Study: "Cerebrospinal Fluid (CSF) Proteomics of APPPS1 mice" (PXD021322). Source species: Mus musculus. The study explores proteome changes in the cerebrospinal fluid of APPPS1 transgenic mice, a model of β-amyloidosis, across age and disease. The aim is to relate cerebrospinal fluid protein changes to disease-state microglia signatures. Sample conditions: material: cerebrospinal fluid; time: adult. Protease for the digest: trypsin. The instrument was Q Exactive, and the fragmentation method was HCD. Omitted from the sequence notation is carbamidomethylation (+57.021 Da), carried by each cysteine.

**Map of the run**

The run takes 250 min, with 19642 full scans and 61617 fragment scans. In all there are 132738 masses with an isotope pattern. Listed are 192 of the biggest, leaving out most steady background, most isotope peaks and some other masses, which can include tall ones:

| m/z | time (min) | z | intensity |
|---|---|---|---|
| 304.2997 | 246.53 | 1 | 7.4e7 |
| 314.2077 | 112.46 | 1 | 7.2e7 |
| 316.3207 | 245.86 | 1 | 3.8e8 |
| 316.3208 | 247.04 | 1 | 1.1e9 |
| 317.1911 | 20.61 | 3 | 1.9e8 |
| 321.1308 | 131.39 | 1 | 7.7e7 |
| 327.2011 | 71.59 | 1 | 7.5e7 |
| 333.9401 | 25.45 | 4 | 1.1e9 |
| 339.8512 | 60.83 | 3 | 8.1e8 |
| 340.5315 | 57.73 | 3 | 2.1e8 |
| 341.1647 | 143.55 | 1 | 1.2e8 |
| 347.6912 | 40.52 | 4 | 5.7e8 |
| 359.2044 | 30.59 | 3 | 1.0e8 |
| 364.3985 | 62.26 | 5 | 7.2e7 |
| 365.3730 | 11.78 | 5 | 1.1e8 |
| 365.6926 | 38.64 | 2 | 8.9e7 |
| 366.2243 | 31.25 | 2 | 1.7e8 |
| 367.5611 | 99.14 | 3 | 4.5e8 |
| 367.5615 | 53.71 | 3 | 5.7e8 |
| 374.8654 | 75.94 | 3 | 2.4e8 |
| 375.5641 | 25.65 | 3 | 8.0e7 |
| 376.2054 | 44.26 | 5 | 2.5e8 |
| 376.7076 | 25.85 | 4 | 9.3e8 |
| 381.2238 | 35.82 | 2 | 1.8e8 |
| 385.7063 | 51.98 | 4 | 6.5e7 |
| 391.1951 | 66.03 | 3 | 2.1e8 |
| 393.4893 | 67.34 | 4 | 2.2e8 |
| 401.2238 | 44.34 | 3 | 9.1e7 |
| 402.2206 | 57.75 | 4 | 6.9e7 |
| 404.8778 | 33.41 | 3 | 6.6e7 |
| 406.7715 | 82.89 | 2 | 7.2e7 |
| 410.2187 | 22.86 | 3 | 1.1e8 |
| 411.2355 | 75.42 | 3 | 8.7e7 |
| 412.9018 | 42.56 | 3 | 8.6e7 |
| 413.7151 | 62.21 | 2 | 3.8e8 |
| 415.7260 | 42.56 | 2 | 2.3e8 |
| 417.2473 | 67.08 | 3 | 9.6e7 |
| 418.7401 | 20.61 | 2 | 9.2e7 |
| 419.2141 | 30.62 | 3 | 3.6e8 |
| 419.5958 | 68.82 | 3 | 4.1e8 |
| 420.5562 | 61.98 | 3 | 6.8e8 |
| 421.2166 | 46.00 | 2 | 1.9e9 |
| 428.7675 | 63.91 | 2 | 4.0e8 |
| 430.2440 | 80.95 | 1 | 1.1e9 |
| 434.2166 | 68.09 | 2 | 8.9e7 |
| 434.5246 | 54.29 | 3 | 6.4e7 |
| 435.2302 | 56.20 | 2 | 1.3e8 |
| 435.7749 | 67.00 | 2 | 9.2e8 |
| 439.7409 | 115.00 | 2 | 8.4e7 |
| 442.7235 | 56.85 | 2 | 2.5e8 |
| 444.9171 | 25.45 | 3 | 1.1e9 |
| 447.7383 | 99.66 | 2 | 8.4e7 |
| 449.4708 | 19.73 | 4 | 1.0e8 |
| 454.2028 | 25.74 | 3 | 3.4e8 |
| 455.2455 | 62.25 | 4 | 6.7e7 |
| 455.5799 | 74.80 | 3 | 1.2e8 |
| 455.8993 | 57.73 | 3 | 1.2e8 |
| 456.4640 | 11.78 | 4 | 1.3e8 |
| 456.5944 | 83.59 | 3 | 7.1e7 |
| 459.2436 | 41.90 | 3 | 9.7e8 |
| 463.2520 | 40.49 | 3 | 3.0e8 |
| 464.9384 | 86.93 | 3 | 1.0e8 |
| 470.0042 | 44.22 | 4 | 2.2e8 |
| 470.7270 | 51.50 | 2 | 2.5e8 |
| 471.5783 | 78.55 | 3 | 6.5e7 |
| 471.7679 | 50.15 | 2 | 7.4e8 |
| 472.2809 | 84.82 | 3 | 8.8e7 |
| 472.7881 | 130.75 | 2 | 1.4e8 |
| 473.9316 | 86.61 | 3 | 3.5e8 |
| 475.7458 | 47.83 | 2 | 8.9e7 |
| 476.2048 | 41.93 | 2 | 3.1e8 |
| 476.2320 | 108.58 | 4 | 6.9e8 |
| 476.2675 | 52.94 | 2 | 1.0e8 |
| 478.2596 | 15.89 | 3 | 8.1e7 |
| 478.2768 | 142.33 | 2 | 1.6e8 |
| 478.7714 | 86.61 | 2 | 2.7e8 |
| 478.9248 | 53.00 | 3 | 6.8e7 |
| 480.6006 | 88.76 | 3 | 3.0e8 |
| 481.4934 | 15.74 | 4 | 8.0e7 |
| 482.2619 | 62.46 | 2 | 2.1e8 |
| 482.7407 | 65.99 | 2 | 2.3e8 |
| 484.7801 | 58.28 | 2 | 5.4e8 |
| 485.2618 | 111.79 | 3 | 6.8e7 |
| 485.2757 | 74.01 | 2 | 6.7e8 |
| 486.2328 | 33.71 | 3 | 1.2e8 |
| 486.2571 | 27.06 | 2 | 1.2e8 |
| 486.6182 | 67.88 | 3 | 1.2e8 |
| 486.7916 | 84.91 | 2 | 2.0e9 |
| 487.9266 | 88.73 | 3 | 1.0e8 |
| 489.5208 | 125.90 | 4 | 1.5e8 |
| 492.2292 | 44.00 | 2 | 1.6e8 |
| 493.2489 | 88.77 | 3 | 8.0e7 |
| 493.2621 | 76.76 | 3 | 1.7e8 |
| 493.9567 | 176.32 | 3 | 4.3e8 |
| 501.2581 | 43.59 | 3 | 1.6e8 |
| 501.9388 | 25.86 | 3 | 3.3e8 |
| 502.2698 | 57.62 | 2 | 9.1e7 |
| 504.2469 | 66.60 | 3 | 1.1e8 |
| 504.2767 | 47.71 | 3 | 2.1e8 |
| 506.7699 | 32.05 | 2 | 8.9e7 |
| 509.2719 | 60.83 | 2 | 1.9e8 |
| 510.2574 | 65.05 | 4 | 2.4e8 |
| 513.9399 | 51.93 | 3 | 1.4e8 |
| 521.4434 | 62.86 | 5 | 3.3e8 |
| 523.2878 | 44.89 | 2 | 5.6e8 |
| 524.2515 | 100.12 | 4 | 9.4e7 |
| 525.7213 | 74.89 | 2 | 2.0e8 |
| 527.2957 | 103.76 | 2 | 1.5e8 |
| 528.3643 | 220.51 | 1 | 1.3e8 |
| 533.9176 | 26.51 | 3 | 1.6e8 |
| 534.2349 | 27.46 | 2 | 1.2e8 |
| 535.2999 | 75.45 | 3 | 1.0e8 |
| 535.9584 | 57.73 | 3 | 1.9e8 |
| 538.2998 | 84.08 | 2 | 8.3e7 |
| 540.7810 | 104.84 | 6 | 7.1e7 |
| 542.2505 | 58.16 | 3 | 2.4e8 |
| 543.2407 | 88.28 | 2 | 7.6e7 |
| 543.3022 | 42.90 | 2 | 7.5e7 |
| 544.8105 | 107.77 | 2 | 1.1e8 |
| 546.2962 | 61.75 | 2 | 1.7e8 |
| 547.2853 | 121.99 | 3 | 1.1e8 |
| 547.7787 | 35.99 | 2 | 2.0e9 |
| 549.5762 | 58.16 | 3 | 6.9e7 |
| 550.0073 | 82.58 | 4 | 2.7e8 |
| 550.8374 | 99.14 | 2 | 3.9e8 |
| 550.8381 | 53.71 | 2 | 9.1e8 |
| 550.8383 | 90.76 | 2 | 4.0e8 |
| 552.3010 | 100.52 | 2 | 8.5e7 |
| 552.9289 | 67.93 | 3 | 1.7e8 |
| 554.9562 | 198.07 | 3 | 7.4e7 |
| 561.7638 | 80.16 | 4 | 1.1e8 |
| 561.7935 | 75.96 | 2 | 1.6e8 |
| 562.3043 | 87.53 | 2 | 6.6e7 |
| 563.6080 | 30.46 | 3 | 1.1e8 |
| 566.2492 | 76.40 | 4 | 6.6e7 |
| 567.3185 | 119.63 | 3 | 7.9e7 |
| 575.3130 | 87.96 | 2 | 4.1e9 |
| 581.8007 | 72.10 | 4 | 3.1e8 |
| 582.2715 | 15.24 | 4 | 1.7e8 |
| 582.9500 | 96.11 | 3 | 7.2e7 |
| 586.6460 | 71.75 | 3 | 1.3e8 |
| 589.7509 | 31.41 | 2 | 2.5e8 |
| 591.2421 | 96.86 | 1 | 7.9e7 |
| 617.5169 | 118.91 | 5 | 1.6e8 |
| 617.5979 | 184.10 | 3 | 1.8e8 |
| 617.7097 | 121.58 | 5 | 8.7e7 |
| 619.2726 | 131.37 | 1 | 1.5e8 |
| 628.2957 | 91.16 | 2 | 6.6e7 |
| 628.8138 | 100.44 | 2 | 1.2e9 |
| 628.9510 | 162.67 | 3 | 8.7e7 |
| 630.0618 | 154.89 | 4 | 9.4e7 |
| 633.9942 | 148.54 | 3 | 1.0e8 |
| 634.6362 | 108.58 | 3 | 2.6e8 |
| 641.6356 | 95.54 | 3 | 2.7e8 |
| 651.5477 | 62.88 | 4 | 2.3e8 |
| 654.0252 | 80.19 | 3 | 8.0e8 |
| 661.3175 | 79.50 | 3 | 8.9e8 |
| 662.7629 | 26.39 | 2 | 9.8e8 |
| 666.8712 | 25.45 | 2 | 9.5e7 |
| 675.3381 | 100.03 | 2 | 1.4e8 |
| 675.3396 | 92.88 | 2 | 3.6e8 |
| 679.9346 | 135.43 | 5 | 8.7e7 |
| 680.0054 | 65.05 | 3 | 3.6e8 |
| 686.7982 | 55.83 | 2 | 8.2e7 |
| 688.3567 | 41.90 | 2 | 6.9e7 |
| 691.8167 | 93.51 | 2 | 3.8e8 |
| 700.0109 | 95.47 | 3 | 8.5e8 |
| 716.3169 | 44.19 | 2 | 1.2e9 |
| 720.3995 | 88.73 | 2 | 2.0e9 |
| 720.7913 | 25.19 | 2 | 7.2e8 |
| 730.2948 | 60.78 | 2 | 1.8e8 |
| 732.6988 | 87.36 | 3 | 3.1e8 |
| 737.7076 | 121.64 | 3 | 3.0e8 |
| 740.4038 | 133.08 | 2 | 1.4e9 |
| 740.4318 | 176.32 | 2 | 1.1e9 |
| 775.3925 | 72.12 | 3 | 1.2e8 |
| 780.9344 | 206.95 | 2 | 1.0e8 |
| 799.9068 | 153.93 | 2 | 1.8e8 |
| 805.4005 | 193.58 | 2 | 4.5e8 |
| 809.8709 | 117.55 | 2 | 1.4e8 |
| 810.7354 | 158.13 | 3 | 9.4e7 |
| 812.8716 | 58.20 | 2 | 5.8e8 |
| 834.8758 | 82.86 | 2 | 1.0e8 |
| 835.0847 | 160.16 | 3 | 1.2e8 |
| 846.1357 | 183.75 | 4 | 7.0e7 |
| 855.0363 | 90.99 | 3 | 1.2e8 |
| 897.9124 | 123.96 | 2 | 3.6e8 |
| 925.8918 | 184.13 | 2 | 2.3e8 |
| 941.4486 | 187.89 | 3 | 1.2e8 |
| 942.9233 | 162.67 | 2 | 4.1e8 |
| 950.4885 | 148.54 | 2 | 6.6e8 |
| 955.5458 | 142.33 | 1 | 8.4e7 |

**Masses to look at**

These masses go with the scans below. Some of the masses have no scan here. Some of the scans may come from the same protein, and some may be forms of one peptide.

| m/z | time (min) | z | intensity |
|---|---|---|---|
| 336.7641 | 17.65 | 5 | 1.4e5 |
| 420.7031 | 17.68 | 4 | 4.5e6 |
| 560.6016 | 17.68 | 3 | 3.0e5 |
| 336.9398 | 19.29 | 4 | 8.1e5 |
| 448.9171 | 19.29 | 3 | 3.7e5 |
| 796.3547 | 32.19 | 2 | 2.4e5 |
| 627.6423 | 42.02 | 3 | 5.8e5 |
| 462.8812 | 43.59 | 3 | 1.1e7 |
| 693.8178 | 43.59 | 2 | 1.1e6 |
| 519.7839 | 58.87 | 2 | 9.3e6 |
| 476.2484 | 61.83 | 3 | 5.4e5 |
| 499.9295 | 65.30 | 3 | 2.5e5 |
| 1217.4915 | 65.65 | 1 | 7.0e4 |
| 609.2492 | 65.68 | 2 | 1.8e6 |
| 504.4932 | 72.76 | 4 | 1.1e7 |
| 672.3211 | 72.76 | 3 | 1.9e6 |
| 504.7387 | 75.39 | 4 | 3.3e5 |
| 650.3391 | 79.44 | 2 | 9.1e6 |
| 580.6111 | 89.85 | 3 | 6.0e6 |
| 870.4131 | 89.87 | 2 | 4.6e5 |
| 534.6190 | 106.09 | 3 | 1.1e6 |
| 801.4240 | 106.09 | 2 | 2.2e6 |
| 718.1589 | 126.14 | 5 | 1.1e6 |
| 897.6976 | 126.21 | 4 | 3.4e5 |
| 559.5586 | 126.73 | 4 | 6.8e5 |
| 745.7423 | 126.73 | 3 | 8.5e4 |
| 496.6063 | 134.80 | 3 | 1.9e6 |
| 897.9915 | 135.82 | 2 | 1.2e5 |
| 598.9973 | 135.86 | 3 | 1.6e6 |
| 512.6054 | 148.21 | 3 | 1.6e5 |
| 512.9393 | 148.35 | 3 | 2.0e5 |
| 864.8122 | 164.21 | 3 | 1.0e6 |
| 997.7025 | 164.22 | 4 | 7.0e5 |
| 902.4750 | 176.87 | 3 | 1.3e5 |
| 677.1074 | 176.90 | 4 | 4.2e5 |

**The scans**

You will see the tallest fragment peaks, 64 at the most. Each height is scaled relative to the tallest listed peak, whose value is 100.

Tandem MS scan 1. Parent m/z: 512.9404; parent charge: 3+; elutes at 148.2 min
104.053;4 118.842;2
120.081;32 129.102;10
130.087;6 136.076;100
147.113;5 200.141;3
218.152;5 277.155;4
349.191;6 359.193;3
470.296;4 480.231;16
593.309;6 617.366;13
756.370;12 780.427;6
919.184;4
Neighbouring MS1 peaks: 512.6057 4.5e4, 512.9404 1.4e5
Explained peaks: 147.113: y(1)+, 218.152: y(2)+, 349.191: y(3)+, 480.231: y(4)+, 593.309: y(5)+, 756.370: y(6)+, 470.296: b(4)+, 617.366: b(5)+, 780.427: b(6)+, 129.102: y(1)-H2O+, 130.087: y(1)-NH3+, 200.141: y(2)-H2O+, 277.155: internal YL, 104.053: imm. M, 120.081: imm. F, 136.076: imm. Y
Shortlist:
  KELVFYYLMMAK picked at isotope +1: almost certain
From: Alpha-2-macroglobulin-P (A2m, Q6GQT1)

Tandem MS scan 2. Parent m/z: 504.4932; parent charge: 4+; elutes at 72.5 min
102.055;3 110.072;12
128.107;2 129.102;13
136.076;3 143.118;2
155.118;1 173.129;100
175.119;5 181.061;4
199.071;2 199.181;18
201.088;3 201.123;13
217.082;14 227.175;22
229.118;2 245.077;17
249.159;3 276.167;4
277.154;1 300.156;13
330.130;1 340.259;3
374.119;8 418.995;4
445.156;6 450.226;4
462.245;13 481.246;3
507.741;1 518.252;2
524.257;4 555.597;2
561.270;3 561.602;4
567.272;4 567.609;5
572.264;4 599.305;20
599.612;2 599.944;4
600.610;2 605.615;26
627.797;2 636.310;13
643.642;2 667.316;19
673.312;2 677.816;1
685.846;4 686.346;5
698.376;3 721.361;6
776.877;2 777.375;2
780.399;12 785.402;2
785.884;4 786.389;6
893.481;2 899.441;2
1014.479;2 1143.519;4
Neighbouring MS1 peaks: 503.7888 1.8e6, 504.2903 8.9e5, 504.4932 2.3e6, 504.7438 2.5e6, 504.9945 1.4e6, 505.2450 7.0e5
Explained peaks: 175.119: y(1)+, 276.167: y(2)+, 462.245: y(3)+, 599.305: y(4)+, 300.156: y(4)++, 698.376: y(5)+, 785.402: y(6)+, 899.441: y(7)+, 450.226: y(7)++, 1014.479: y(8)+, 507.741: y(8)++, 1143.519: y(9)+, 572.264: y(9)++, 636.310: y(10)++, 685.846: y(11)++, 721.361: y(12)++, 481.246: y(12)+++, 785.884: y(13)++, 524.257: y(13)+++, 567.272: y(14)+++, 605.615: y(15)+++, 201.123: b(2)+, 627.797: y(10)-NH3++, 776.877: y(13)-H2O++, 777.375: y(13)-NH3++, 173.129: a(2)+, 201.088: internal EA, 217.082: internal DE-CO, 229.118: internal LD, 245.077: internal DE, 330.130: internal EEA, 374.119: internal DEE, 445.156: internal DEEA, 102.055: imm. E, 110.072: imm. H, 567.609: y(14)+++ iso1, 686.346: y(11)++ iso1, 786.389: y(13)++ iso1
Shortlist:
  SLDEEAVKEDNSVHWTR: almost certain
From: Alpha-2-macroglobulin-P (A2m, Q6GQT1)

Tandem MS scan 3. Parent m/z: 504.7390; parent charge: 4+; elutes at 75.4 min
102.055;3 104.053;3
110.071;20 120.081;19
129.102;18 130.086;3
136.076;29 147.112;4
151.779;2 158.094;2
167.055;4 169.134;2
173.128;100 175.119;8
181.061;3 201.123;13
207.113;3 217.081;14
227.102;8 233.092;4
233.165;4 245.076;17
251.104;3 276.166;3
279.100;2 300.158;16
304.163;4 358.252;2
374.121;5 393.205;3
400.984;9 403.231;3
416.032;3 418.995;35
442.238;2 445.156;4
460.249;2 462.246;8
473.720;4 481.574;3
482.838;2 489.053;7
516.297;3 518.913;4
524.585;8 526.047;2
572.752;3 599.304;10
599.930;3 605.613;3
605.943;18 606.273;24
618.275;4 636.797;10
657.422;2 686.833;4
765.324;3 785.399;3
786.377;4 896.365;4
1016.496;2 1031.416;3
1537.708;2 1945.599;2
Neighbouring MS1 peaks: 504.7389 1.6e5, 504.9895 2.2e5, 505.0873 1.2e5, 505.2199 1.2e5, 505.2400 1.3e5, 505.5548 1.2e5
Against scan 2, this peptide measures about 0.98 Da heavier. The peaks in common include scan 2's b(2)+, y(1)+, y(2)+, y(3)+, y(4)+, y(4)++ and y(6)+. Moved by the same mass, divided by the ion's charge: scan 2's y(9)++ to 572.752, y(10)++ to 636.797, y(12)+++ to 481.574, y(13)++ to 786.377, y(13)+++ to 524.585.
Explained peaks: 175.119: y(1)+, 276.166: y(2)+, 462.246: y(3)+, 599.304: y(4)+, 300.158: y(4)++, 785.399: y(6)+, 393.205: y(6)++, 572.752: y(9)++, 636.797: y(10)++, 481.574: y(12)+++, 786.377: y(13)++, 524.585: y(13)+++, 605.943: y(15)+++, 201.123: b(2)+, 158.094: y(1)-NH3+, 173.128: a(2)+, 217.081: internal DE-CO, 245.076: internal DE, 374.121: internal DEE, 445.156: internal DEEA, 102.055: imm. E, 110.071: imm. H, 606.273: y(15)+++ iso1
Shortlist:
  SLDEEAVKEDN[Deamidated]SVHWTR: highly likely
From: Alpha-2-macroglobulin-P (A2m, Q6GQT1)

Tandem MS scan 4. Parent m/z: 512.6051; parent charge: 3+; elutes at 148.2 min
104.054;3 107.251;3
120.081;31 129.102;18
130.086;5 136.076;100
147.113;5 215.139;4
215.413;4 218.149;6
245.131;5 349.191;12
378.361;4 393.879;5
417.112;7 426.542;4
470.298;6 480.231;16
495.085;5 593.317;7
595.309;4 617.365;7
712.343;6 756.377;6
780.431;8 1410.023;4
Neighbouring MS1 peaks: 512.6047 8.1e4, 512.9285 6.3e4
Explained peaks: 147.113: y(1)+, 218.149: y(2)+, 349.191: y(3)+, 480.231: y(4)+, 593.317: y(5)+, 756.377: y(6)+, 470.298: b(4)+, 617.365: b(5)+, 780.431: b(6)+, 129.102: y(1)-H2O+, 130.086: y(1)-NH3+, 245.131: internal LM, 104.054: imm. M, 120.081: imm. F, 136.076: imm. Y
Shortlist:
  KELVFYYLMMAK: almost certain
From: Alpha-2-macroglobulin-P (A2m, Q6GQT1)

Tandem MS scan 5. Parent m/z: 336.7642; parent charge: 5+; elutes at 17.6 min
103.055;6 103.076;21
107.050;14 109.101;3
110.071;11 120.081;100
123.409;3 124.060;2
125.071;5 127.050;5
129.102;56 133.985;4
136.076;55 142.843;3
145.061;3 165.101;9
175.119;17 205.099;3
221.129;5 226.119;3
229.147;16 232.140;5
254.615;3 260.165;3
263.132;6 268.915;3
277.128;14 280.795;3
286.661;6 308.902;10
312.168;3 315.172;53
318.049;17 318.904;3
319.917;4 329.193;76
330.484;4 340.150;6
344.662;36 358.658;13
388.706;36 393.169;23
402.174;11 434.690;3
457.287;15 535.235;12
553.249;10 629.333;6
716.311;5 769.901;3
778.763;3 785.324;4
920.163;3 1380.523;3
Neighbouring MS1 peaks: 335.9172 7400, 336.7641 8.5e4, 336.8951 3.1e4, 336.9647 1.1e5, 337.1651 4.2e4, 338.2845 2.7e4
Explained peaks: 175.119: y(1)+, 232.140: y(2)+, 329.193: y(3)+, 165.101: y(3)++, 457.287: y(4)+, 229.147: y(4)++, 286.661: y(5)++, 629.333: y(6)+, 315.172: y(6)++, 388.706: y(7)++, 205.099: b(3)++, 553.249: b(5)+, 277.128: b(5)++, 716.311: b(6)+, 358.658: b(6)++, 402.174: b(7)++, 312.168: y(3)-NH3+, 535.235: b(5)-H2O+, 785.324: b(7)-H2O+, 393.169: b(7)-H2O++, 127.050: internal GS-H2O, 145.061: internal GS, 110.071: imm. H, 120.081: imm. F, 136.076: imm. Y
Shortlist:
  HRDGSYSTFGDKPGR: almost certain
From: Alpha-2-macroglobulin-P (A2m, Q6GQT1)

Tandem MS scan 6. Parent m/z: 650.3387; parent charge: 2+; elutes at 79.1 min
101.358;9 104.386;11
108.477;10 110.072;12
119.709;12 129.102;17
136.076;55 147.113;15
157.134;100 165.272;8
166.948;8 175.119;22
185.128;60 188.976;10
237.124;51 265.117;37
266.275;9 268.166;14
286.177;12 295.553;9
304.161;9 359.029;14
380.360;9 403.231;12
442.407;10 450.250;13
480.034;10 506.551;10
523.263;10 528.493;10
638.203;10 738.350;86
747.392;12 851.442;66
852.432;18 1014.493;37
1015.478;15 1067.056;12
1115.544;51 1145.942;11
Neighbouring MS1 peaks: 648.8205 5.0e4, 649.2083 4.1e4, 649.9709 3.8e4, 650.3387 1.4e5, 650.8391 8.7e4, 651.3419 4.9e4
Explained peaks: 175.119: y(1)+, 523.263: y(4)+, 738.350: y(6)+, 851.442: y(7)+, 1014.493: y(8)+, 1115.544: y(9)+, 185.128: b(2)+, 286.177: b(3)+, 268.166: b(3)-H2O+, 157.134: a(2)+, 237.124: internal TY-CO, 265.117: internal TY, 136.076: imm. Y
Shortlist:
  AITYLNTGYQR: almost certain
From: Alpha-2-macroglobulin-P (A2m, Q6GQT1)

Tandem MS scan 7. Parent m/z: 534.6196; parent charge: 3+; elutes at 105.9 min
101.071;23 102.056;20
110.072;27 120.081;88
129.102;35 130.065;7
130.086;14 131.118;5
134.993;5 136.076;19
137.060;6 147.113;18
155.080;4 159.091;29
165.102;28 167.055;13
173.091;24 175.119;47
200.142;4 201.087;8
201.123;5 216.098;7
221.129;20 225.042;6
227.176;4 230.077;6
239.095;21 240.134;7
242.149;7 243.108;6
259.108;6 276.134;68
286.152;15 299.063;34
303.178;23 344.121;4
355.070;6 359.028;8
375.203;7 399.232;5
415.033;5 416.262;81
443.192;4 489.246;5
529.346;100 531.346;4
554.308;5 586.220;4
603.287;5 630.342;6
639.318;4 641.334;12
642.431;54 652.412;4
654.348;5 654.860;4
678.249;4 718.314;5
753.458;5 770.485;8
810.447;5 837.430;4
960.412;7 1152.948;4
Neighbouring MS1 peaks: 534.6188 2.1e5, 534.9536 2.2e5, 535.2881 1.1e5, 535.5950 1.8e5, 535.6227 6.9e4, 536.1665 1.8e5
Explained peaks: 175.119: y(1)+, 303.178: y(2)+, 416.262: y(3)+, 529.346: y(4)+, 642.431: y(5)+, 770.485: y(6)+, 276.134: b(2)+, 375.203: b(3)+, 489.246: b(4)+, 603.287: b(5)+, 718.314: b(6)+, 960.412: b(8)+, 286.152: y(2)-NH3+, 399.232: y(3)-NH3+, 753.458: y(6)-NH3+, 654.860: y(11)-H2O++, 259.108: b(2)-NH3+, 227.176: internal LL, 230.077: internal ND, 242.149: internal QL, 243.108: internal NQ, 344.121: internal NND, 443.192: internal VNND, 101.071: imm. Q, 120.081: imm. F
Shortlist:
  FQVNNDNQLLLQR: almost certain
From: Alpha-2-macroglobulin-P (A2m, Q6GQT1)

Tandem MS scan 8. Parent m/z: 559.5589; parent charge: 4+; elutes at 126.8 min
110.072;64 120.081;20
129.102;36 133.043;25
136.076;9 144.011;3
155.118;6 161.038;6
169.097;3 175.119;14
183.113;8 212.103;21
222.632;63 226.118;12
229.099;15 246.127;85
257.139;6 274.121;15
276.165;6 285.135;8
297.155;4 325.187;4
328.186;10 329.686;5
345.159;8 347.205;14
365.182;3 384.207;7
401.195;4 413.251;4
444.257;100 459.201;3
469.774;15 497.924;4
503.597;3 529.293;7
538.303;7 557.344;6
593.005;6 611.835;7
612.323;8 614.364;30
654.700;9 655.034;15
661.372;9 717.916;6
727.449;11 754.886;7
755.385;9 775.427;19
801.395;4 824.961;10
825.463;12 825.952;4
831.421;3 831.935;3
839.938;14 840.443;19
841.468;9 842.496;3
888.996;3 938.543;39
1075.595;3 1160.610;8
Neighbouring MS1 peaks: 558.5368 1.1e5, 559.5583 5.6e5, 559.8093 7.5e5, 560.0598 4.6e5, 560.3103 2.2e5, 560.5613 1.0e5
Explained peaks: 175.119: y(1)+, 276.165: y(2)+, 347.205: y(3)+, 444.257: y(4)+, 222.632: y(4)++, 557.344: y(5)+, 614.364: y(6)+, 727.449: y(7)+, 938.543: y(9)+, 469.774: y(9)++, 1075.595: y(10)+, 538.303: y(10)++, 611.835: y(11)++, 661.372: y(12)++, 717.916: y(13)++, 775.427: y(14)++, 824.961: y(15)++, 888.996: y(16)++, 593.005: y(16)+++, 654.700: y(18)+++, 274.121: b(2)+, 345.159: b(3)+, 459.201: b(4)+, 801.395: b(7)+, 401.195: b(7)++, 1160.610: b(10)+, 754.886: b(13)++, 503.597: b(13)+++, 839.938: b(15)++, 529.293: y(10)-H2O++, 831.421: b(15)-NH3++, 133.043: a(1)+, 246.127: a(2)+, 169.097: internal PA, 212.103: internal PN, 257.139: internal FH-CO, 285.135: internal FH, 325.187: internal PNI, 328.186: internal VDL, 413.251: internal ANKV, 110.072: imm. H, 120.081: imm. F, 655.034: y(18)+++ iso1, 755.385: b(13)++ iso1, 825.463: y(15)++ iso1, 840.443: b(15)++ iso1
Shortlist:
  CLANKVDLVFHPNIGLPATR: almost certain
From: Alpha-2-macroglobulin-P (A2m, Q6GQT1)

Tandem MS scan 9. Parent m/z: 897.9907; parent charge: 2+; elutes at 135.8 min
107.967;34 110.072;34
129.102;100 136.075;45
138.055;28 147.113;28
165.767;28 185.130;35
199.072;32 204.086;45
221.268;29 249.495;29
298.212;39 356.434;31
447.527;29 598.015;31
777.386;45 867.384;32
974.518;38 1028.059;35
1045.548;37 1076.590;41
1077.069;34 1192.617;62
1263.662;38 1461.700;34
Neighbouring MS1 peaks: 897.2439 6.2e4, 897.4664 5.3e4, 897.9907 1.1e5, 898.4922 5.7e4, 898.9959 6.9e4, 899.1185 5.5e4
Explained peaks: 147.113: y(1)+, 974.518: y(9)+, 1045.548: y(10)+, 1192.617: y(11)+, 1263.662: y(12)+, 185.130: b(2)+, 298.212: b(3)+, 129.102: y(1)-H2O+, 136.075: imm. Y
Shortlist:
  ALLAYAFALAGNQDTKK: highly likely
From: Alpha-2-macroglobulin-P (A2m, Q6GQT1)

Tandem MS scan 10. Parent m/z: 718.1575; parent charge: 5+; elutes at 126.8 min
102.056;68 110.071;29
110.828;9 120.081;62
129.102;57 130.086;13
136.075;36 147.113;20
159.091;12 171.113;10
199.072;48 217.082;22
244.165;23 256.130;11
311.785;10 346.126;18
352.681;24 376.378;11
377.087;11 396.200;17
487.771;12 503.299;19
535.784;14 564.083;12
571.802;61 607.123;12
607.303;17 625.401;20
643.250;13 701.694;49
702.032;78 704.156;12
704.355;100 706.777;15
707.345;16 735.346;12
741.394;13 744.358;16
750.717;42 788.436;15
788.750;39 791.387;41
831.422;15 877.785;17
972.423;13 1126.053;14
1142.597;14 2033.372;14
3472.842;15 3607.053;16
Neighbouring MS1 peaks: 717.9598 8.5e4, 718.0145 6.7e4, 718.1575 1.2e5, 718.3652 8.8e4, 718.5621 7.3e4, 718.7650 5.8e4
Explained peaks: 607.303: y(5)+, 704.355: y(6)+, 352.681: y(6)++, 791.387: y(7)+, 396.200: y(7)++, 171.113: b(2)+, 625.401: b(6)+, 701.694: b(20)+++, 750.717: b(21)+++, 831.422: b(23)+++, 102.056: imm. E, 110.071: imm. H, 120.081: imm. F, 136.075: imm. Y, 702.032: b(20)+++ iso1
Shortlist:
  LGVNKIPAAYHLVSQGHMDAFLESSESPTETTR picked at isotope +1: about even
  LGVNKIPAAYHLVSQ[Deamidated]GHMDAFLESSESPTETTR: less likely
A deamidated peptide is hard to tell from a heavier isotope of the unmodified one.
From: Alpha-2-macroglobulin-P (A2m, Q6GQT1), if the peptide is right

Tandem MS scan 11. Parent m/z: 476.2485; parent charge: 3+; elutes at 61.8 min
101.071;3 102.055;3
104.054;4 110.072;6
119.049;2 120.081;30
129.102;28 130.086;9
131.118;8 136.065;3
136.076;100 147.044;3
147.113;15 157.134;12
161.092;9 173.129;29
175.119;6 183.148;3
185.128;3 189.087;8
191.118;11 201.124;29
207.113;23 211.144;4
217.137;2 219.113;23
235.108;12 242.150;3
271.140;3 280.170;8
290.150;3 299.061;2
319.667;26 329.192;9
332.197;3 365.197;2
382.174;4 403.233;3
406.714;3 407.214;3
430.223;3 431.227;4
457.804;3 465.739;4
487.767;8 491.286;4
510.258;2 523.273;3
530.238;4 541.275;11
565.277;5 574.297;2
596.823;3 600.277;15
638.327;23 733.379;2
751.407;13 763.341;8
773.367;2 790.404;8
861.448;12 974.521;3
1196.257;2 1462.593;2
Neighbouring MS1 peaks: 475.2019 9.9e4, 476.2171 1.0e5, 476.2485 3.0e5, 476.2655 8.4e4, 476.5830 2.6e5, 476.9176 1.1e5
Explained peaks: 147.113: y(1)+, 491.286: y(4)+, 733.379: y(6)+, 790.404: y(7)+, 861.448: y(8)+, 431.227: y(8)++, 974.521: y(9)+, 487.767: y(9)++, 596.823: y(11)++, 235.108: b(2)+, 382.174: b(3)+, 129.102: y(1)-H2O+, 130.086: y(1)-NH3+, 773.367: y(7)-NH3+, 207.113: a(2)+, 242.150: internal LAG, 290.150: internal AFA, 332.197: internal FAL, 403.233: internal AFAL, 101.071: imm. Q, 120.081: imm. F, 136.076: imm. Y
Shortlist:
  YAFALAGNQDTKK: almost certain
From: Alpha-2-macroglobulin-P (A2m, Q6GQT1)

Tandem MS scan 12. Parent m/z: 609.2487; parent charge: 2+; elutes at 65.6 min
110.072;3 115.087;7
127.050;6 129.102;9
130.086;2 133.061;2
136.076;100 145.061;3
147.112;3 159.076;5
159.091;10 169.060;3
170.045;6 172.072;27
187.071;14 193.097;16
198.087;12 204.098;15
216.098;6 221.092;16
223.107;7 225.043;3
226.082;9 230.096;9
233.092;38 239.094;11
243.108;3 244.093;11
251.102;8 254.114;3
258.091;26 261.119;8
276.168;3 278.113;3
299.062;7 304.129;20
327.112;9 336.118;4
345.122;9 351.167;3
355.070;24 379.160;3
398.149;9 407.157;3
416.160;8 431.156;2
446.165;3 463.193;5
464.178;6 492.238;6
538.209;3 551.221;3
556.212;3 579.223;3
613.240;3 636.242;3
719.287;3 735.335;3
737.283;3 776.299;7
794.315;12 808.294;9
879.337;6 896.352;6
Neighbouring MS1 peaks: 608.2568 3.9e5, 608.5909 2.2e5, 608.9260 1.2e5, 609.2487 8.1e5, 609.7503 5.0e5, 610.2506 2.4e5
Explained peaks: 204.098: y(2)+, 261.119: y(3)+, 896.352: y(9)+, 251.102: b(2)+, 579.223: b(5)+, 794.315: b(8)+, 187.071: y(2)-NH3+, 243.108: y(3)-H2O+, 244.093: y(3)-NH3+, 407.157: y(4)-NH3+, 464.178: y(5)-NH3+, 879.337: y(9)-NH3+, 233.092: b(2)-H2O+, 304.129: b(3)-H2O+, 719.287: b(7)-H2O+, 776.299: b(8)-H2O+, 223.107: a(2)+, 159.076: internal SA, 172.072: internal GN, 193.097: internal GY-CO, 198.087: internal SAG-H2O, 216.098: internal SAG, 221.092: internal GY, 230.096: internal PC-CO, 258.091: internal PC, 278.113: internal GYG, 327.112: internal PCS-H2O, 345.122: internal PCS, 379.160: internal SAGY, 416.160: internal SAPC, 636.242: internal PCSAGY, 136.076: imm. Y
Shortlist:
  YSAPCSAGYGNA: almost certain
From: Alpha-2-macroglobulin-P (A2m, Q6GQT1)

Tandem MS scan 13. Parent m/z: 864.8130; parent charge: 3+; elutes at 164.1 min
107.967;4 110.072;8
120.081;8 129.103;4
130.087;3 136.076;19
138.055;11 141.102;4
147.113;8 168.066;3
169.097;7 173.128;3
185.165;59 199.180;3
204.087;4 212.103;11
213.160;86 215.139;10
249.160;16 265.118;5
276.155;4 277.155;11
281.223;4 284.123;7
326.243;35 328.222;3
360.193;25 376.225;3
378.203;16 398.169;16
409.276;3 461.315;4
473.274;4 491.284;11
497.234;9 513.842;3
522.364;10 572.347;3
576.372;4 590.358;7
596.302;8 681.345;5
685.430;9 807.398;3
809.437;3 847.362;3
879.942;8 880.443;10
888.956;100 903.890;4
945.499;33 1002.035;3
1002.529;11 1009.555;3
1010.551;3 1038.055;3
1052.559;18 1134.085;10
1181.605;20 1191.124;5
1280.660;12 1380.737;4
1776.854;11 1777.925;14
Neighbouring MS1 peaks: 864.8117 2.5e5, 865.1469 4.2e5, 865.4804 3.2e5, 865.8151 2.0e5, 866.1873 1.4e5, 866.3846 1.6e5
Explained peaks: 147.113: y(1)+, 276.155: y(2)+, 681.345: y(5)+, 809.437: y(6)+, 1009.555: y(8)+, 1181.605: y(10)+, 1280.660: y(11)+, 888.956: y(16)++, 945.499: y(17)++, 1002.035: y(18)++, 1052.559: y(19)++, 1134.085: y(20)++, 213.160: b(2)+, 326.243: b(3)+, 590.358: b(5)+, 129.103: y(1)-H2O+, 130.087: y(1)-NH3+, 879.942: y(16)-H2O++, 880.443: y(16)-NH3++, 572.347: b(5)-H2O+, 685.430: b(6)-H2O+, 185.165: a(2)+, 212.103: internal PN, 215.139: internal TI, 249.160: internal LY-CO, 265.118: internal YT, 277.155: internal LY, 328.222: internal TIL, 360.193: internal LYT-H2O, 376.225: internal VLY, 378.203: internal LYT, 398.169: internal PNGE, 491.284: internal LYTI, 497.234: internal PNGEV, 596.302: internal PNGEVV, 136.076: imm. Y, 1010.551: y(8)+ iso1
Shortlist:
  LVLYTILPNGEVVGDTVKYEIEK: almost certain
From: Alpha-2-macroglobulin-P (A2m, Q6GQT1)

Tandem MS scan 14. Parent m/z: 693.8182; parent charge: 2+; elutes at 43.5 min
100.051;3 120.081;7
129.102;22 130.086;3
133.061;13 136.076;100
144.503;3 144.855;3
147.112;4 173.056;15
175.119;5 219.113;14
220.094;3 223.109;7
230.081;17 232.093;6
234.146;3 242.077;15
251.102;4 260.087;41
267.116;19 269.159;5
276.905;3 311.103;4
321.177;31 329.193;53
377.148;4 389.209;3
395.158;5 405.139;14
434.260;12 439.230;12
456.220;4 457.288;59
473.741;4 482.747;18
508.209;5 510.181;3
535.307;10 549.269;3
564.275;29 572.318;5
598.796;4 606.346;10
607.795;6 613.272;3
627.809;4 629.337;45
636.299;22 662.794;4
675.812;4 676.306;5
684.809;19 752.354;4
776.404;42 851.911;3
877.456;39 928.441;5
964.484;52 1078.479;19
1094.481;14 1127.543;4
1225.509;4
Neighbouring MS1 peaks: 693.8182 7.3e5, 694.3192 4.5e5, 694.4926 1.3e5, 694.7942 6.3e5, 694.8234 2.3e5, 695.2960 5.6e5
Relative to scan 5, the neutral mass is about 293.16 Da lighter. Recurring here: scan 5's y(1)+, y(3)+, y(4)+ and y(6)+. Shifted by that mass: that scan's b(5)+ to 260.087 (b(3)+ here).
Explained peaks: 175.119: y(1)+, 329.193: y(3)+, 457.288: y(4)+, 572.318: y(5)+, 629.337: y(6)+, 776.404: y(7)+, 877.456: y(8)+, 439.230: y(8)++, 964.484: y(9)+, 482.747: y(9)++, 1127.543: y(10)+, 564.275: y(10)++, 607.795: y(11)++, 636.299: y(12)++, 173.056: b(2)+, 260.087: b(3)+, 510.181: b(5)+, 473.741: y(9)-H2O++, 242.077: b(3)-H2O+, 405.139: b(4)-H2O+, 232.093: a(3)+, 684.809: parent-H2O++, 223.109: internal SY-CO, 251.102: internal SY, 395.158: internal GSYS, 120.081: imm. F, 136.076: imm. Y
Shortlist:
  DGSYSTFGDKPGR: almost certain
From: Alpha-2-macroglobulin-P (A2m, Q6GQT1)

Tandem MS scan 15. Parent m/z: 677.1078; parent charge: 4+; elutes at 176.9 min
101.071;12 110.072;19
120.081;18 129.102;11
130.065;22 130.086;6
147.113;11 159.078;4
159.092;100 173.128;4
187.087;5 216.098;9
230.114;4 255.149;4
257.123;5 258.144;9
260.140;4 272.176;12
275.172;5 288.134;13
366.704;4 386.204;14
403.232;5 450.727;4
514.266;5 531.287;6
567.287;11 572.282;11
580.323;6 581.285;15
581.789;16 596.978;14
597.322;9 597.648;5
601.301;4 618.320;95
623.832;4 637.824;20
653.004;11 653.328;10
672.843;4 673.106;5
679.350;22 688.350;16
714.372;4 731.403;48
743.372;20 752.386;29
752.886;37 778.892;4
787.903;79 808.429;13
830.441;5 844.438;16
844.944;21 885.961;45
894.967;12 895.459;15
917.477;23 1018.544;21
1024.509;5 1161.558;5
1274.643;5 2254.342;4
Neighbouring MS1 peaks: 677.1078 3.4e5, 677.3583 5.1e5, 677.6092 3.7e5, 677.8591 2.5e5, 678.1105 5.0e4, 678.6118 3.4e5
Explained peaks: 147.113: y(1)+, 275.172: y(2)+, 403.232: y(3)+, 531.287: y(4)+, 618.320: y(5)+, 731.403: y(6)+, 917.477: y(7)+, 1018.544: y(8)+, 580.323: b(4)+, 808.429: b(6)+, 1024.509: b(8)+, 1161.558: b(9)+, 581.285: b(9)++, 1274.643: b(10)+, 637.824: b(10)++, 688.350: b(11)++, 752.386: b(12)++, 787.903: b(13)++, 844.438: b(14)++, 894.967: b(15)++, 596.978: b(15)+++, 129.102: y(1)-H2O+, 130.086: y(1)-NH3+, 258.144: y(2)-NH3+, 386.204: y(3)-NH3+, 514.266: y(4)-NH3+, 601.301: y(5)-NH3+, 714.372: y(6)-NH3+, 450.727: y(7)-NH3++, 572.282: b(9)-H2O++, 679.350: b(11)-H2O++, 743.372: b(12)-H2O++, 778.892: b(13)-H2O++, 885.961: b(15)-H2O++, 672.843: parent-NH3++++, 216.098: internal SQ, 230.114: internal TQ, 257.123: internal QQ, 260.140: internal TW-CO, 288.134: internal TW, 101.071: imm. Q, 110.072: imm. H, 120.081: imm. F, 159.092: imm. W, 581.789: b(9)++ iso1, 752.886: b(12)++ iso1, 844.944: b(14)++ iso1
Shortlist:
  RYIFIDESHITQALTWLSQQQK: almost certain
From: Alpha-2-macroglobulin-P (A2m, Q6GQT1)

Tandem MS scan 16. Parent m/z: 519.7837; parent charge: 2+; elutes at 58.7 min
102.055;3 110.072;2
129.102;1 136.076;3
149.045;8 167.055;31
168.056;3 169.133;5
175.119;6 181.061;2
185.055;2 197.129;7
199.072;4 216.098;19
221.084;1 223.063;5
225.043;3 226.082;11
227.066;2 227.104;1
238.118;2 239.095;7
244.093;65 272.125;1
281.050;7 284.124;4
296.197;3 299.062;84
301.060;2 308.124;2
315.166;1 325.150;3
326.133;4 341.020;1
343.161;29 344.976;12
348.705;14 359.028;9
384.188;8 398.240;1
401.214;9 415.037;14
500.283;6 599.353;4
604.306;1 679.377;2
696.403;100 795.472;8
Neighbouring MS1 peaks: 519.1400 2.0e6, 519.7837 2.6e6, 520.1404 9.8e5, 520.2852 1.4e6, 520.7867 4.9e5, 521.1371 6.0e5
Explained peaks: 175.119: y(1)+, 401.214: y(3)+, 500.283: y(4)+, 599.353: y(5)+, 696.403: y(6)+, 348.705: y(6)++, 795.472: y(7)+, 398.240: y(7)++, 244.093: b(2)+, 343.161: b(3)+, 384.188: y(3)-NH3+, 679.377: y(6)-NH3+, 226.082: b(2)-H2O+, 227.066: b(2)-NH3+, 325.150: b(3)-H2O+, 326.133: b(3)-NH3+, 216.098: a(2)+, 315.166: a(3)+, 169.133: internal VP-CO, 197.129: internal VP, 227.104: internal PE, 296.197: internal VPV, 102.055: imm. E
Shortlist:
  NEVPVVPER: almost certain
From: Alpha-2-macroglobulin-P (A2m, Q6GQT1)

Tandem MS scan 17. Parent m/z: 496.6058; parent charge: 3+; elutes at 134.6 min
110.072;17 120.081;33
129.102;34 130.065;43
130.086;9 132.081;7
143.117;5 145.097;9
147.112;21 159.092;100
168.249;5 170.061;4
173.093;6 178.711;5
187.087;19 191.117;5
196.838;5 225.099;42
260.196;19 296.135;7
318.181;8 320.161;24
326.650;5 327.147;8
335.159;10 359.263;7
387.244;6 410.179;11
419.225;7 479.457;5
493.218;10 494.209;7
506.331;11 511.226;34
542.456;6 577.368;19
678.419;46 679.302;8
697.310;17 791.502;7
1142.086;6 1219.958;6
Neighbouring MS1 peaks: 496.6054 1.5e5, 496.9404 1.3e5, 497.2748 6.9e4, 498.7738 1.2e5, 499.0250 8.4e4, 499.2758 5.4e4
Explained peaks: 147.112: y(1)+, 260.196: y(2)+, 359.263: y(3)+, 506.331: y(4)+, 577.368: y(5)+, 678.419: y(6)+, 791.502: y(7)+, 225.099: b(2)+, 296.135: b(3)+, 410.179: b(4)+, 511.226: b(5)+, 697.310: b(6)+, 129.102: y(1)-H2O+, 130.086: y(1)-NH3+, 387.244: y(7)-H2O++, 493.218: b(5)-H2O+, 679.302: b(6)-H2O+, 145.097: internal TA-CO, 173.093: internal TA, 318.181: internal AFV, 320.161: internal TAF, 419.225: internal TAFV, 110.072: imm. H, 120.081: imm. F, 159.092: imm. W
Shortlist:
  SHANTWLTAFVLK: almost certain
From: Alpha-2-macroglobulin-P (A2m, Q6GQT1)

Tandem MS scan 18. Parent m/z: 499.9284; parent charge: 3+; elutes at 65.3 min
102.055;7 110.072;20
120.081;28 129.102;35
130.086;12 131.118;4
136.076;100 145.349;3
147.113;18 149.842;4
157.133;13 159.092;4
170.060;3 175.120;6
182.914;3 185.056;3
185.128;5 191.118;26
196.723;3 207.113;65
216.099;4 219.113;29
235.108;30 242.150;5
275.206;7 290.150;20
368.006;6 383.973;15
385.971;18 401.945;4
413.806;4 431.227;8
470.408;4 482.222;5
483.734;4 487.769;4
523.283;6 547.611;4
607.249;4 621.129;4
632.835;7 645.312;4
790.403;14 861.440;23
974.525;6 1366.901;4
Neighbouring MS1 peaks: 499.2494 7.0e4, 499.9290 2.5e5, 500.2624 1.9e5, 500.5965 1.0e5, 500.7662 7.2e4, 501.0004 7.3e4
Relative to scan 11, the neutral mass is about 71.04 Da heavier. The peaks in common include that scan's y(1)+, y(7)+, y(8)+, y(8)++, y(9)+ and y(9)++.
Explained peaks: 147.113: y(1)+, 275.206: y(2)+, 790.403: y(7)+, 861.440: y(8)+, 431.227: y(8)++, 974.525: y(9)+, 487.769: y(9)++, 523.283: y(10)++, 235.108: b(2)+, 129.102: y(1)-H2O+, 130.086: y(1)-NH3+, 207.113: a(2)+, 157.133: internal AL-CO, 185.128: internal AL, 191.118: internal AF-CO, 219.113: internal AF, 242.150: internal LAG, 290.150: internal AFA, 120.081: imm. F, 136.076: imm. Y
Shortlist:
  AYAFALAGNQDTKK: almost certain
From: Alpha-2-macroglobulin-P (A2m, Q6GQT1)

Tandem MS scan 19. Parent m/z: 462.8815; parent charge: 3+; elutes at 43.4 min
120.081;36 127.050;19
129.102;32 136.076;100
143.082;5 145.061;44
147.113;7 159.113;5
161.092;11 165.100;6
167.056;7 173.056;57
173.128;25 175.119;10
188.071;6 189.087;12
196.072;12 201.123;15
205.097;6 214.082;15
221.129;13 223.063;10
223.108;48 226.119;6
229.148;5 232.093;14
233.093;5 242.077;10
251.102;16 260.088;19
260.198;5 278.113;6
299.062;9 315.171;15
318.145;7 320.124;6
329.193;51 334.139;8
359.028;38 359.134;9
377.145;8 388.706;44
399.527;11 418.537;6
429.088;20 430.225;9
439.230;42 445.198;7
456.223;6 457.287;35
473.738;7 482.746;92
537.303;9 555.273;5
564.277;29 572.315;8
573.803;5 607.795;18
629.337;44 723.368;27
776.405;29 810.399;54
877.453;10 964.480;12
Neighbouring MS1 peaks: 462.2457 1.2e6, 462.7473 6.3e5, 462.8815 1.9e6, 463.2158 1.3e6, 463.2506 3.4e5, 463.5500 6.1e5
The same neutral mass as scan 14, in a different charge state and at about the same time. The peaks in common include that scan's y(6)+, y(7)+, y(8)+, y(8)++, y(9)+, y(9)++, y(10)++ and y(11)++.
Explained peaks: 175.119: y(1)+, 329.193: y(3)+, 165.100: y(3)++, 457.287: y(4)+, 229.148: y(4)++, 572.315: y(5)+, 629.337: y(6)+, 315.171: y(6)++, 776.405: y(7)+, 388.706: y(7)++, 877.453: y(8)+, 439.230: y(8)++, 964.480: y(9)+, 482.746: y(9)++, 564.277: y(10)++, 607.795: y(11)++, 173.056: b(2)+, 260.088: b(3)+, 430.225: y(8)-H2O++, 473.738: y(9)-H2O++, 555.273: y(10)-H2O++, 242.077: b(3)-H2O+, 145.061: a(2)+, 232.093: a(3)+, 161.092: internal ST-CO, 189.087: internal ST, 205.097: internal FG, 223.108: internal SY-CO, 233.093: internal SY-H2O, 251.102: internal SY, 320.124: internal FGD, 120.081: imm. F, 136.076: imm. Y
Shortlist:
  DGSYSTFGDKPGR: almost certain
From: Alpha-2-macroglobulin-P (A2m, Q6GQT1)

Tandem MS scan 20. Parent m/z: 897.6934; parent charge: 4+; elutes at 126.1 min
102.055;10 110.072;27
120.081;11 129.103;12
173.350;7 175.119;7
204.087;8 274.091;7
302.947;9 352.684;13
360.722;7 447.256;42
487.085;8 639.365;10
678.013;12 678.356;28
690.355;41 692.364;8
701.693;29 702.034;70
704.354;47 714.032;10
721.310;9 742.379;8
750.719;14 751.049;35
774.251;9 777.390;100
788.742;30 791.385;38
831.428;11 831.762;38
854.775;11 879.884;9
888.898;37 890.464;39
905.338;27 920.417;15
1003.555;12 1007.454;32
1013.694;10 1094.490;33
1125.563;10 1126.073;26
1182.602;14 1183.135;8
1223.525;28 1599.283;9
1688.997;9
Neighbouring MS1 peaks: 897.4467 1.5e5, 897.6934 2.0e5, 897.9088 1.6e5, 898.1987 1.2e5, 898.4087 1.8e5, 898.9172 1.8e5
Explained peaks: 175.119: y(1)+, 704.354: y(6)+, 352.684: y(6)++, 791.385: y(7)+, 920.417: y(8)+, 1007.454: y(9)+, 1094.490: y(10)+, 1223.525: y(11)+, 639.365: b(12)++, 678.356: b(19)+++, 702.034: b(20)+++, 1126.073: b(21)++, 751.049: b(21)+++, 1182.602: b(22)++, 788.742: b(22)+++, 831.762: b(23)+++, 102.055: imm. E, 110.072: imm. H, 120.081: imm. F
Shortlist:
  LGVNKIPAAYHLVSQ[Deamidated]GHMDAFLESSESPTETTR picked at isotope +1: about even
  LGVN[Deamidated]KIPAAYHLVSQGHMDAFLESSESPTETTR picked at isotope +1: less likely
From: Alpha-2-macroglobulin-P (A2m, Q6GQT1)

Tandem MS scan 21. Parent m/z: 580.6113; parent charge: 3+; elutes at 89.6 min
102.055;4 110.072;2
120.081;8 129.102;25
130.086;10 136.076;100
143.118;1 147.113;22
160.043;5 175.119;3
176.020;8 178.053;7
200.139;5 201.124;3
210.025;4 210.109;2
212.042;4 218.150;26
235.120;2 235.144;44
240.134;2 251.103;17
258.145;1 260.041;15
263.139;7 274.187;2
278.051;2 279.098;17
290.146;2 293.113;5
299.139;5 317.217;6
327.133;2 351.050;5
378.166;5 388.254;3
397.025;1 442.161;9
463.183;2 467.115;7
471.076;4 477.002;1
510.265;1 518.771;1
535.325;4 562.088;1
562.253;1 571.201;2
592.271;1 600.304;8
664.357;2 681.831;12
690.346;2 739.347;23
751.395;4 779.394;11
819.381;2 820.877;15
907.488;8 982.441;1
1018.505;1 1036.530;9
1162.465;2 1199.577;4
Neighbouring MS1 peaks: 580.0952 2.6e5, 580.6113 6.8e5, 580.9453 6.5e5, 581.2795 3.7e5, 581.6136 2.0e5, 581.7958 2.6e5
Explained peaks: 147.113: y(1)+, 218.150: y(2)+, 317.217: y(3)+, 388.254: y(4)+, 535.325: y(5)+, 779.394: y(7)+, 907.488: y(8)+, 1036.530: y(9)+, 518.771: y(9)++, 600.304: y(10)++, 681.831: y(11)++, 739.347: y(12)++, 820.877: y(13)++, 263.139: b(2)+, 378.166: b(3)+, 129.102: y(1)-H2O+, 130.086: y(1)-NH3+, 200.139: y(2)-H2O+, 201.124: y(2)-NH3+, 235.144: a(2)+, 240.134: internal EK-H2O, 251.103: internal YD-CO, 258.145: internal EK, 279.098: internal YD, 293.113: internal YE, 299.139: internal YY-CO, 327.133: internal YY, 442.161: internal YDY, 463.183: internal DEFA, 571.201: internal DYYE, 102.055: imm. E, 120.081: imm. F, 136.076: imm. Y
Shortlist:
  VYDYYEKDEFAVAK: almost certain
From: Alpha-2-macroglobulin-P (A2m, Q6GQT1)

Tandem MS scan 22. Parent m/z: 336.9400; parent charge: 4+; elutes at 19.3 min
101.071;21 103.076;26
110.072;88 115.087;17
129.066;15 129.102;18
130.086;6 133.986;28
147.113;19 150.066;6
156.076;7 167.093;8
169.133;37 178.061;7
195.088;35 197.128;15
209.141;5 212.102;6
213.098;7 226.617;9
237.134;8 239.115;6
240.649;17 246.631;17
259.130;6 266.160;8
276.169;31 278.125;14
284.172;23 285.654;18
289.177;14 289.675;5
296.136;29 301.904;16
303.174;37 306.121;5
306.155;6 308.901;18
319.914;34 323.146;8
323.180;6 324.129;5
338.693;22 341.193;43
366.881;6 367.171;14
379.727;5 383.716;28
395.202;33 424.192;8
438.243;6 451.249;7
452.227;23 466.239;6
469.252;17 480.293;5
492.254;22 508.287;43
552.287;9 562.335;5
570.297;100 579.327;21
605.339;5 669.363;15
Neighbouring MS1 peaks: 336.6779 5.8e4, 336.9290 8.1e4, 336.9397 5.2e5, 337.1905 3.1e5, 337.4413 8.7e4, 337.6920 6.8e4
Explained peaks: 147.113: y(1)+, 284.172: y(2)+, 341.193: y(3)+, 469.252: y(4)+, 570.297: y(5)+, 285.654: y(5)++, 669.363: y(6)+, 383.716: y(7)++, 129.066: b(2)+, 367.171: b(4)+, 466.239: b(5)+, 579.327: b(6)+, 338.693: b(7)++, 129.102: y(1)-H2O+, 130.086: y(1)-NH3+, 266.160: y(2)-H2O+, 452.227: y(4)-NH3+, 226.617: y(4)-NH3++, 552.287: y(5)-H2O+, 212.102: b(3)-H2O+, 101.071: a(2)+, 438.243: a(5)+, 167.093: internal GH-CO, 169.133: internal PV-CO, 195.088: internal GH, 197.128: internal PV, 209.141: internal HV-CO, 237.134: internal HV, 239.115: internal TH, 278.125: internal GTH-H2O, 296.136: internal GTH, 323.146: internal QGH, 395.202: internal GTHV, 424.192: internal TQGH, 110.072: imm. H
Shortlist:
  AGTHVLPVTQGHK: almost certain
From: Alpha-2-macroglobulin-P (A2m, Q6GQT1)

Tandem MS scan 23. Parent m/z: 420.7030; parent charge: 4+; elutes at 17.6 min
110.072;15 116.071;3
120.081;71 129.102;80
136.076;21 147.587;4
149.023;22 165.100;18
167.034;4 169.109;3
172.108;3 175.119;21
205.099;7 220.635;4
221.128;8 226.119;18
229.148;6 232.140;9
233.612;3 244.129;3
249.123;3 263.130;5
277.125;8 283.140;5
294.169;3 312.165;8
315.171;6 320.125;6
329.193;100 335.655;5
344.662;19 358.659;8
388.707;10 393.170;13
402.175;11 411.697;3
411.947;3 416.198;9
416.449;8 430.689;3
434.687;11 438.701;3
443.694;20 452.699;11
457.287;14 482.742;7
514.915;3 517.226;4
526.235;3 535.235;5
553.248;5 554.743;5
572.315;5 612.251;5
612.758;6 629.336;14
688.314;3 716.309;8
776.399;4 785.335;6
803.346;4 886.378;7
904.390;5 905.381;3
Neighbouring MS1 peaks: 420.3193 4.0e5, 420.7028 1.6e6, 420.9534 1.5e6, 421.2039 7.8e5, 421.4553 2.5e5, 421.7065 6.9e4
Same neutral mass as scan 5, at another charge and at about the same time. The peaks in common include scan 5's y(2)+, y(3)+, y(3)++, y(4)+, y(4)++, y(6)+, y(6)++ and y(7)++.
Explained peaks: 175.119: y(1)+, 232.140: y(2)+, 329.193: y(3)+, 165.100: y(3)++, 457.287: y(4)+, 229.148: y(4)++, 572.315: y(5)+, 629.336: y(6)+, 315.171: y(6)++, 776.399: y(7)+, 388.707: y(7)++, 482.742: y(9)++, 514.915: y(14)+++, 294.169: b(2)+, 147.587: b(2)++, 205.099: b(3)++, 233.612: b(4)++, 553.248: b(5)+, 277.125: b(5)++, 716.309: b(6)+, 358.659: b(6)++, 803.346: b(7)+, 402.175: b(7)++, 904.390: b(8)+, 452.699: b(8)++, 526.235: b(9)++, 554.743: b(10)++, 612.251: b(11)++, 312.165: y(3)-NH3+, 220.635: y(4)-NH3++, 535.235: b(5)-H2O+, 785.335: b(7)-H2O+, 393.170: b(7)-H2O++, 886.378: b(8)-H2O+, 443.694: b(8)-H2O++, 517.226: b(9)-H2O++, 688.314: a(6)+, 416.198: parent-H2O++++, 416.449: parent-NH3++++, 221.128: internal TF-CO, 244.129: internal DK, 249.123: internal TF, 320.125: internal FGD, 110.072: imm. H, 120.081: imm. F, 136.076: imm. Y, 612.758: b(11)++ iso1
Shortlist:
  HRDGSYSTFGDKPGR: almost certain
From: Alpha-2-macroglobulin-P (A2m, Q6GQT1)

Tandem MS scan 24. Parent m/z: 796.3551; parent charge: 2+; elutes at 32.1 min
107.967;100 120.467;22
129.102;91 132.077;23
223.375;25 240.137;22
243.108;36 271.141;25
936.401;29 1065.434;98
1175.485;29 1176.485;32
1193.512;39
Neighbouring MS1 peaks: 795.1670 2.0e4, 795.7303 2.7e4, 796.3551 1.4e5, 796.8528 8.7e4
Explained peaks: 936.401: y(8)+, 1065.434: y(9)+, 1193.512: y(10)+, 271.141: b(3)+, 1175.485: y(10)-H2O+, 1176.485: y(10)-NH3+, 129.102: a(2)+, 243.108: internal NQ
Shortlist:
  GVNQQEEDTNGCLK: highly likely
From: Alpha-2-macroglobulin-P (A2m, Q6GQT1)

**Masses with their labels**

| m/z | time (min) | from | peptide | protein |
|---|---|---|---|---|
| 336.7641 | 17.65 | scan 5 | HRDGSYSTFGDKPGR | A2m |
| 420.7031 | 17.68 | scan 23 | HRDGSYSTFGDKPGR | A2m |
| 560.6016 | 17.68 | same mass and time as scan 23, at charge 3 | HRDGSYSTFGDKPGR | A2m |
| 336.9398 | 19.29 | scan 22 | AGTHVLPVTQGHK | A2m |
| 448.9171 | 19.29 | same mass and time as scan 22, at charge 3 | AGTHVLPVTQGHK | A2m |
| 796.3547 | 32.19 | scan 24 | GVNQQEEDTNGCLK | A2m |
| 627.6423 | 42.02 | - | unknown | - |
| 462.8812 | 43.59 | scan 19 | DGSYSTFGDKPGR | A2m |
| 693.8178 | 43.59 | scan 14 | DGSYSTFGDKPGR | A2m |
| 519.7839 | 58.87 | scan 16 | NEVPVVPER | A2m |
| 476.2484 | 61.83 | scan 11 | YAFALAGNQDTKK | A2m |
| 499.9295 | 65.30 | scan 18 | AYAFALAGNQDTKK | A2m |
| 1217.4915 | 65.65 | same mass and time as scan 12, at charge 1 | YSAPCSAGYGNA | A2m |
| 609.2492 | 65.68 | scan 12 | YSAPCSAGYGNA | A2m |
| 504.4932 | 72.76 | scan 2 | SLDEEAVKEDNSVHWTR | A2m |
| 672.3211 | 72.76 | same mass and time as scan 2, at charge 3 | SLDEEAVKEDNSVHWTR | A2m |
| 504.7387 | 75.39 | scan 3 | SLDEEAVKEDN[Deamidated]SVHWTR | A2m |
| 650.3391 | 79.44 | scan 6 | AITYLNTGYQR | A2m |
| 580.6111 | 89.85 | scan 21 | VYDYYEKDEFAVAK | A2m |
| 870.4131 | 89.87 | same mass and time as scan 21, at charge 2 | VYDYYEKDEFAVAK | A2m |
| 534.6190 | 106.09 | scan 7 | FQVNNDNQLLLQR | A2m |
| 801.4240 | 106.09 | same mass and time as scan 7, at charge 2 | FQVNNDNQLLLQR | A2m |
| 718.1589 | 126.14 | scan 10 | LGVNKIPAAYHLVSQGHMDAFLESSESPTETTR picked at isotope +1 (only a guess) | A2m, if the peptide is right |
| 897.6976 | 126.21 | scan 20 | LGVNKIPAAYHLVSQ[Deamidated]GHMDAFLESSESPTETTR picked at isotope +1 (uncertain) | A2m |
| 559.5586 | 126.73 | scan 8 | CLANKVDLVFHPNIGLPATR | A2m |
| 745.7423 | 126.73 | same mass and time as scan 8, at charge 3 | CLANKVDLVFHPNIGLPATR | A2m |
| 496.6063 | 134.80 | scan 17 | SHANTWLTAFVLK | A2m |
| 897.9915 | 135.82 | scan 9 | ALLAYAFALAGNQDTKK | A2m |
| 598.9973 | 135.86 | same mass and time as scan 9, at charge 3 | ALLAYAFALAGNQDTKK | A2m |
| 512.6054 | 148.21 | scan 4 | KELVFYYLMMAK | A2m |
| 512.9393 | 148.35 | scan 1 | KELVFYYLMMAK picked at isotope +1 | A2m |
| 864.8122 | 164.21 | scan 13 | LVLYTILPNGEVVGDTVKYEIEK | A2m |
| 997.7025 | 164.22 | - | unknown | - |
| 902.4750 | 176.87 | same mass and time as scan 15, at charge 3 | RYIFIDESHITQALTWLSQQQK | A2m |
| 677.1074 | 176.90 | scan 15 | RYIFIDESHITQALTWLSQQQK | A2m |

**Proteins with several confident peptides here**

- Scans 1, 2, 3, 4, 5, 6, 7, 8, 9, 11, 12, 13, 14, 15, 16, 17, 18, 19, 20, 21, 22, 23 and 24: 19 peptides of Alpha-2-macroglobulin-P (A2m, Q6GQT1). These scans cover residues 497-508, 514-526, 546-588, 639-652, 700-732, 885-893, 1004-1014, 1020-1047, 1054-1075, 1148-1164, 1169-1185, 1290-1302 and 1449-1474 of its 1474 residues. Scan 10 may belong here too.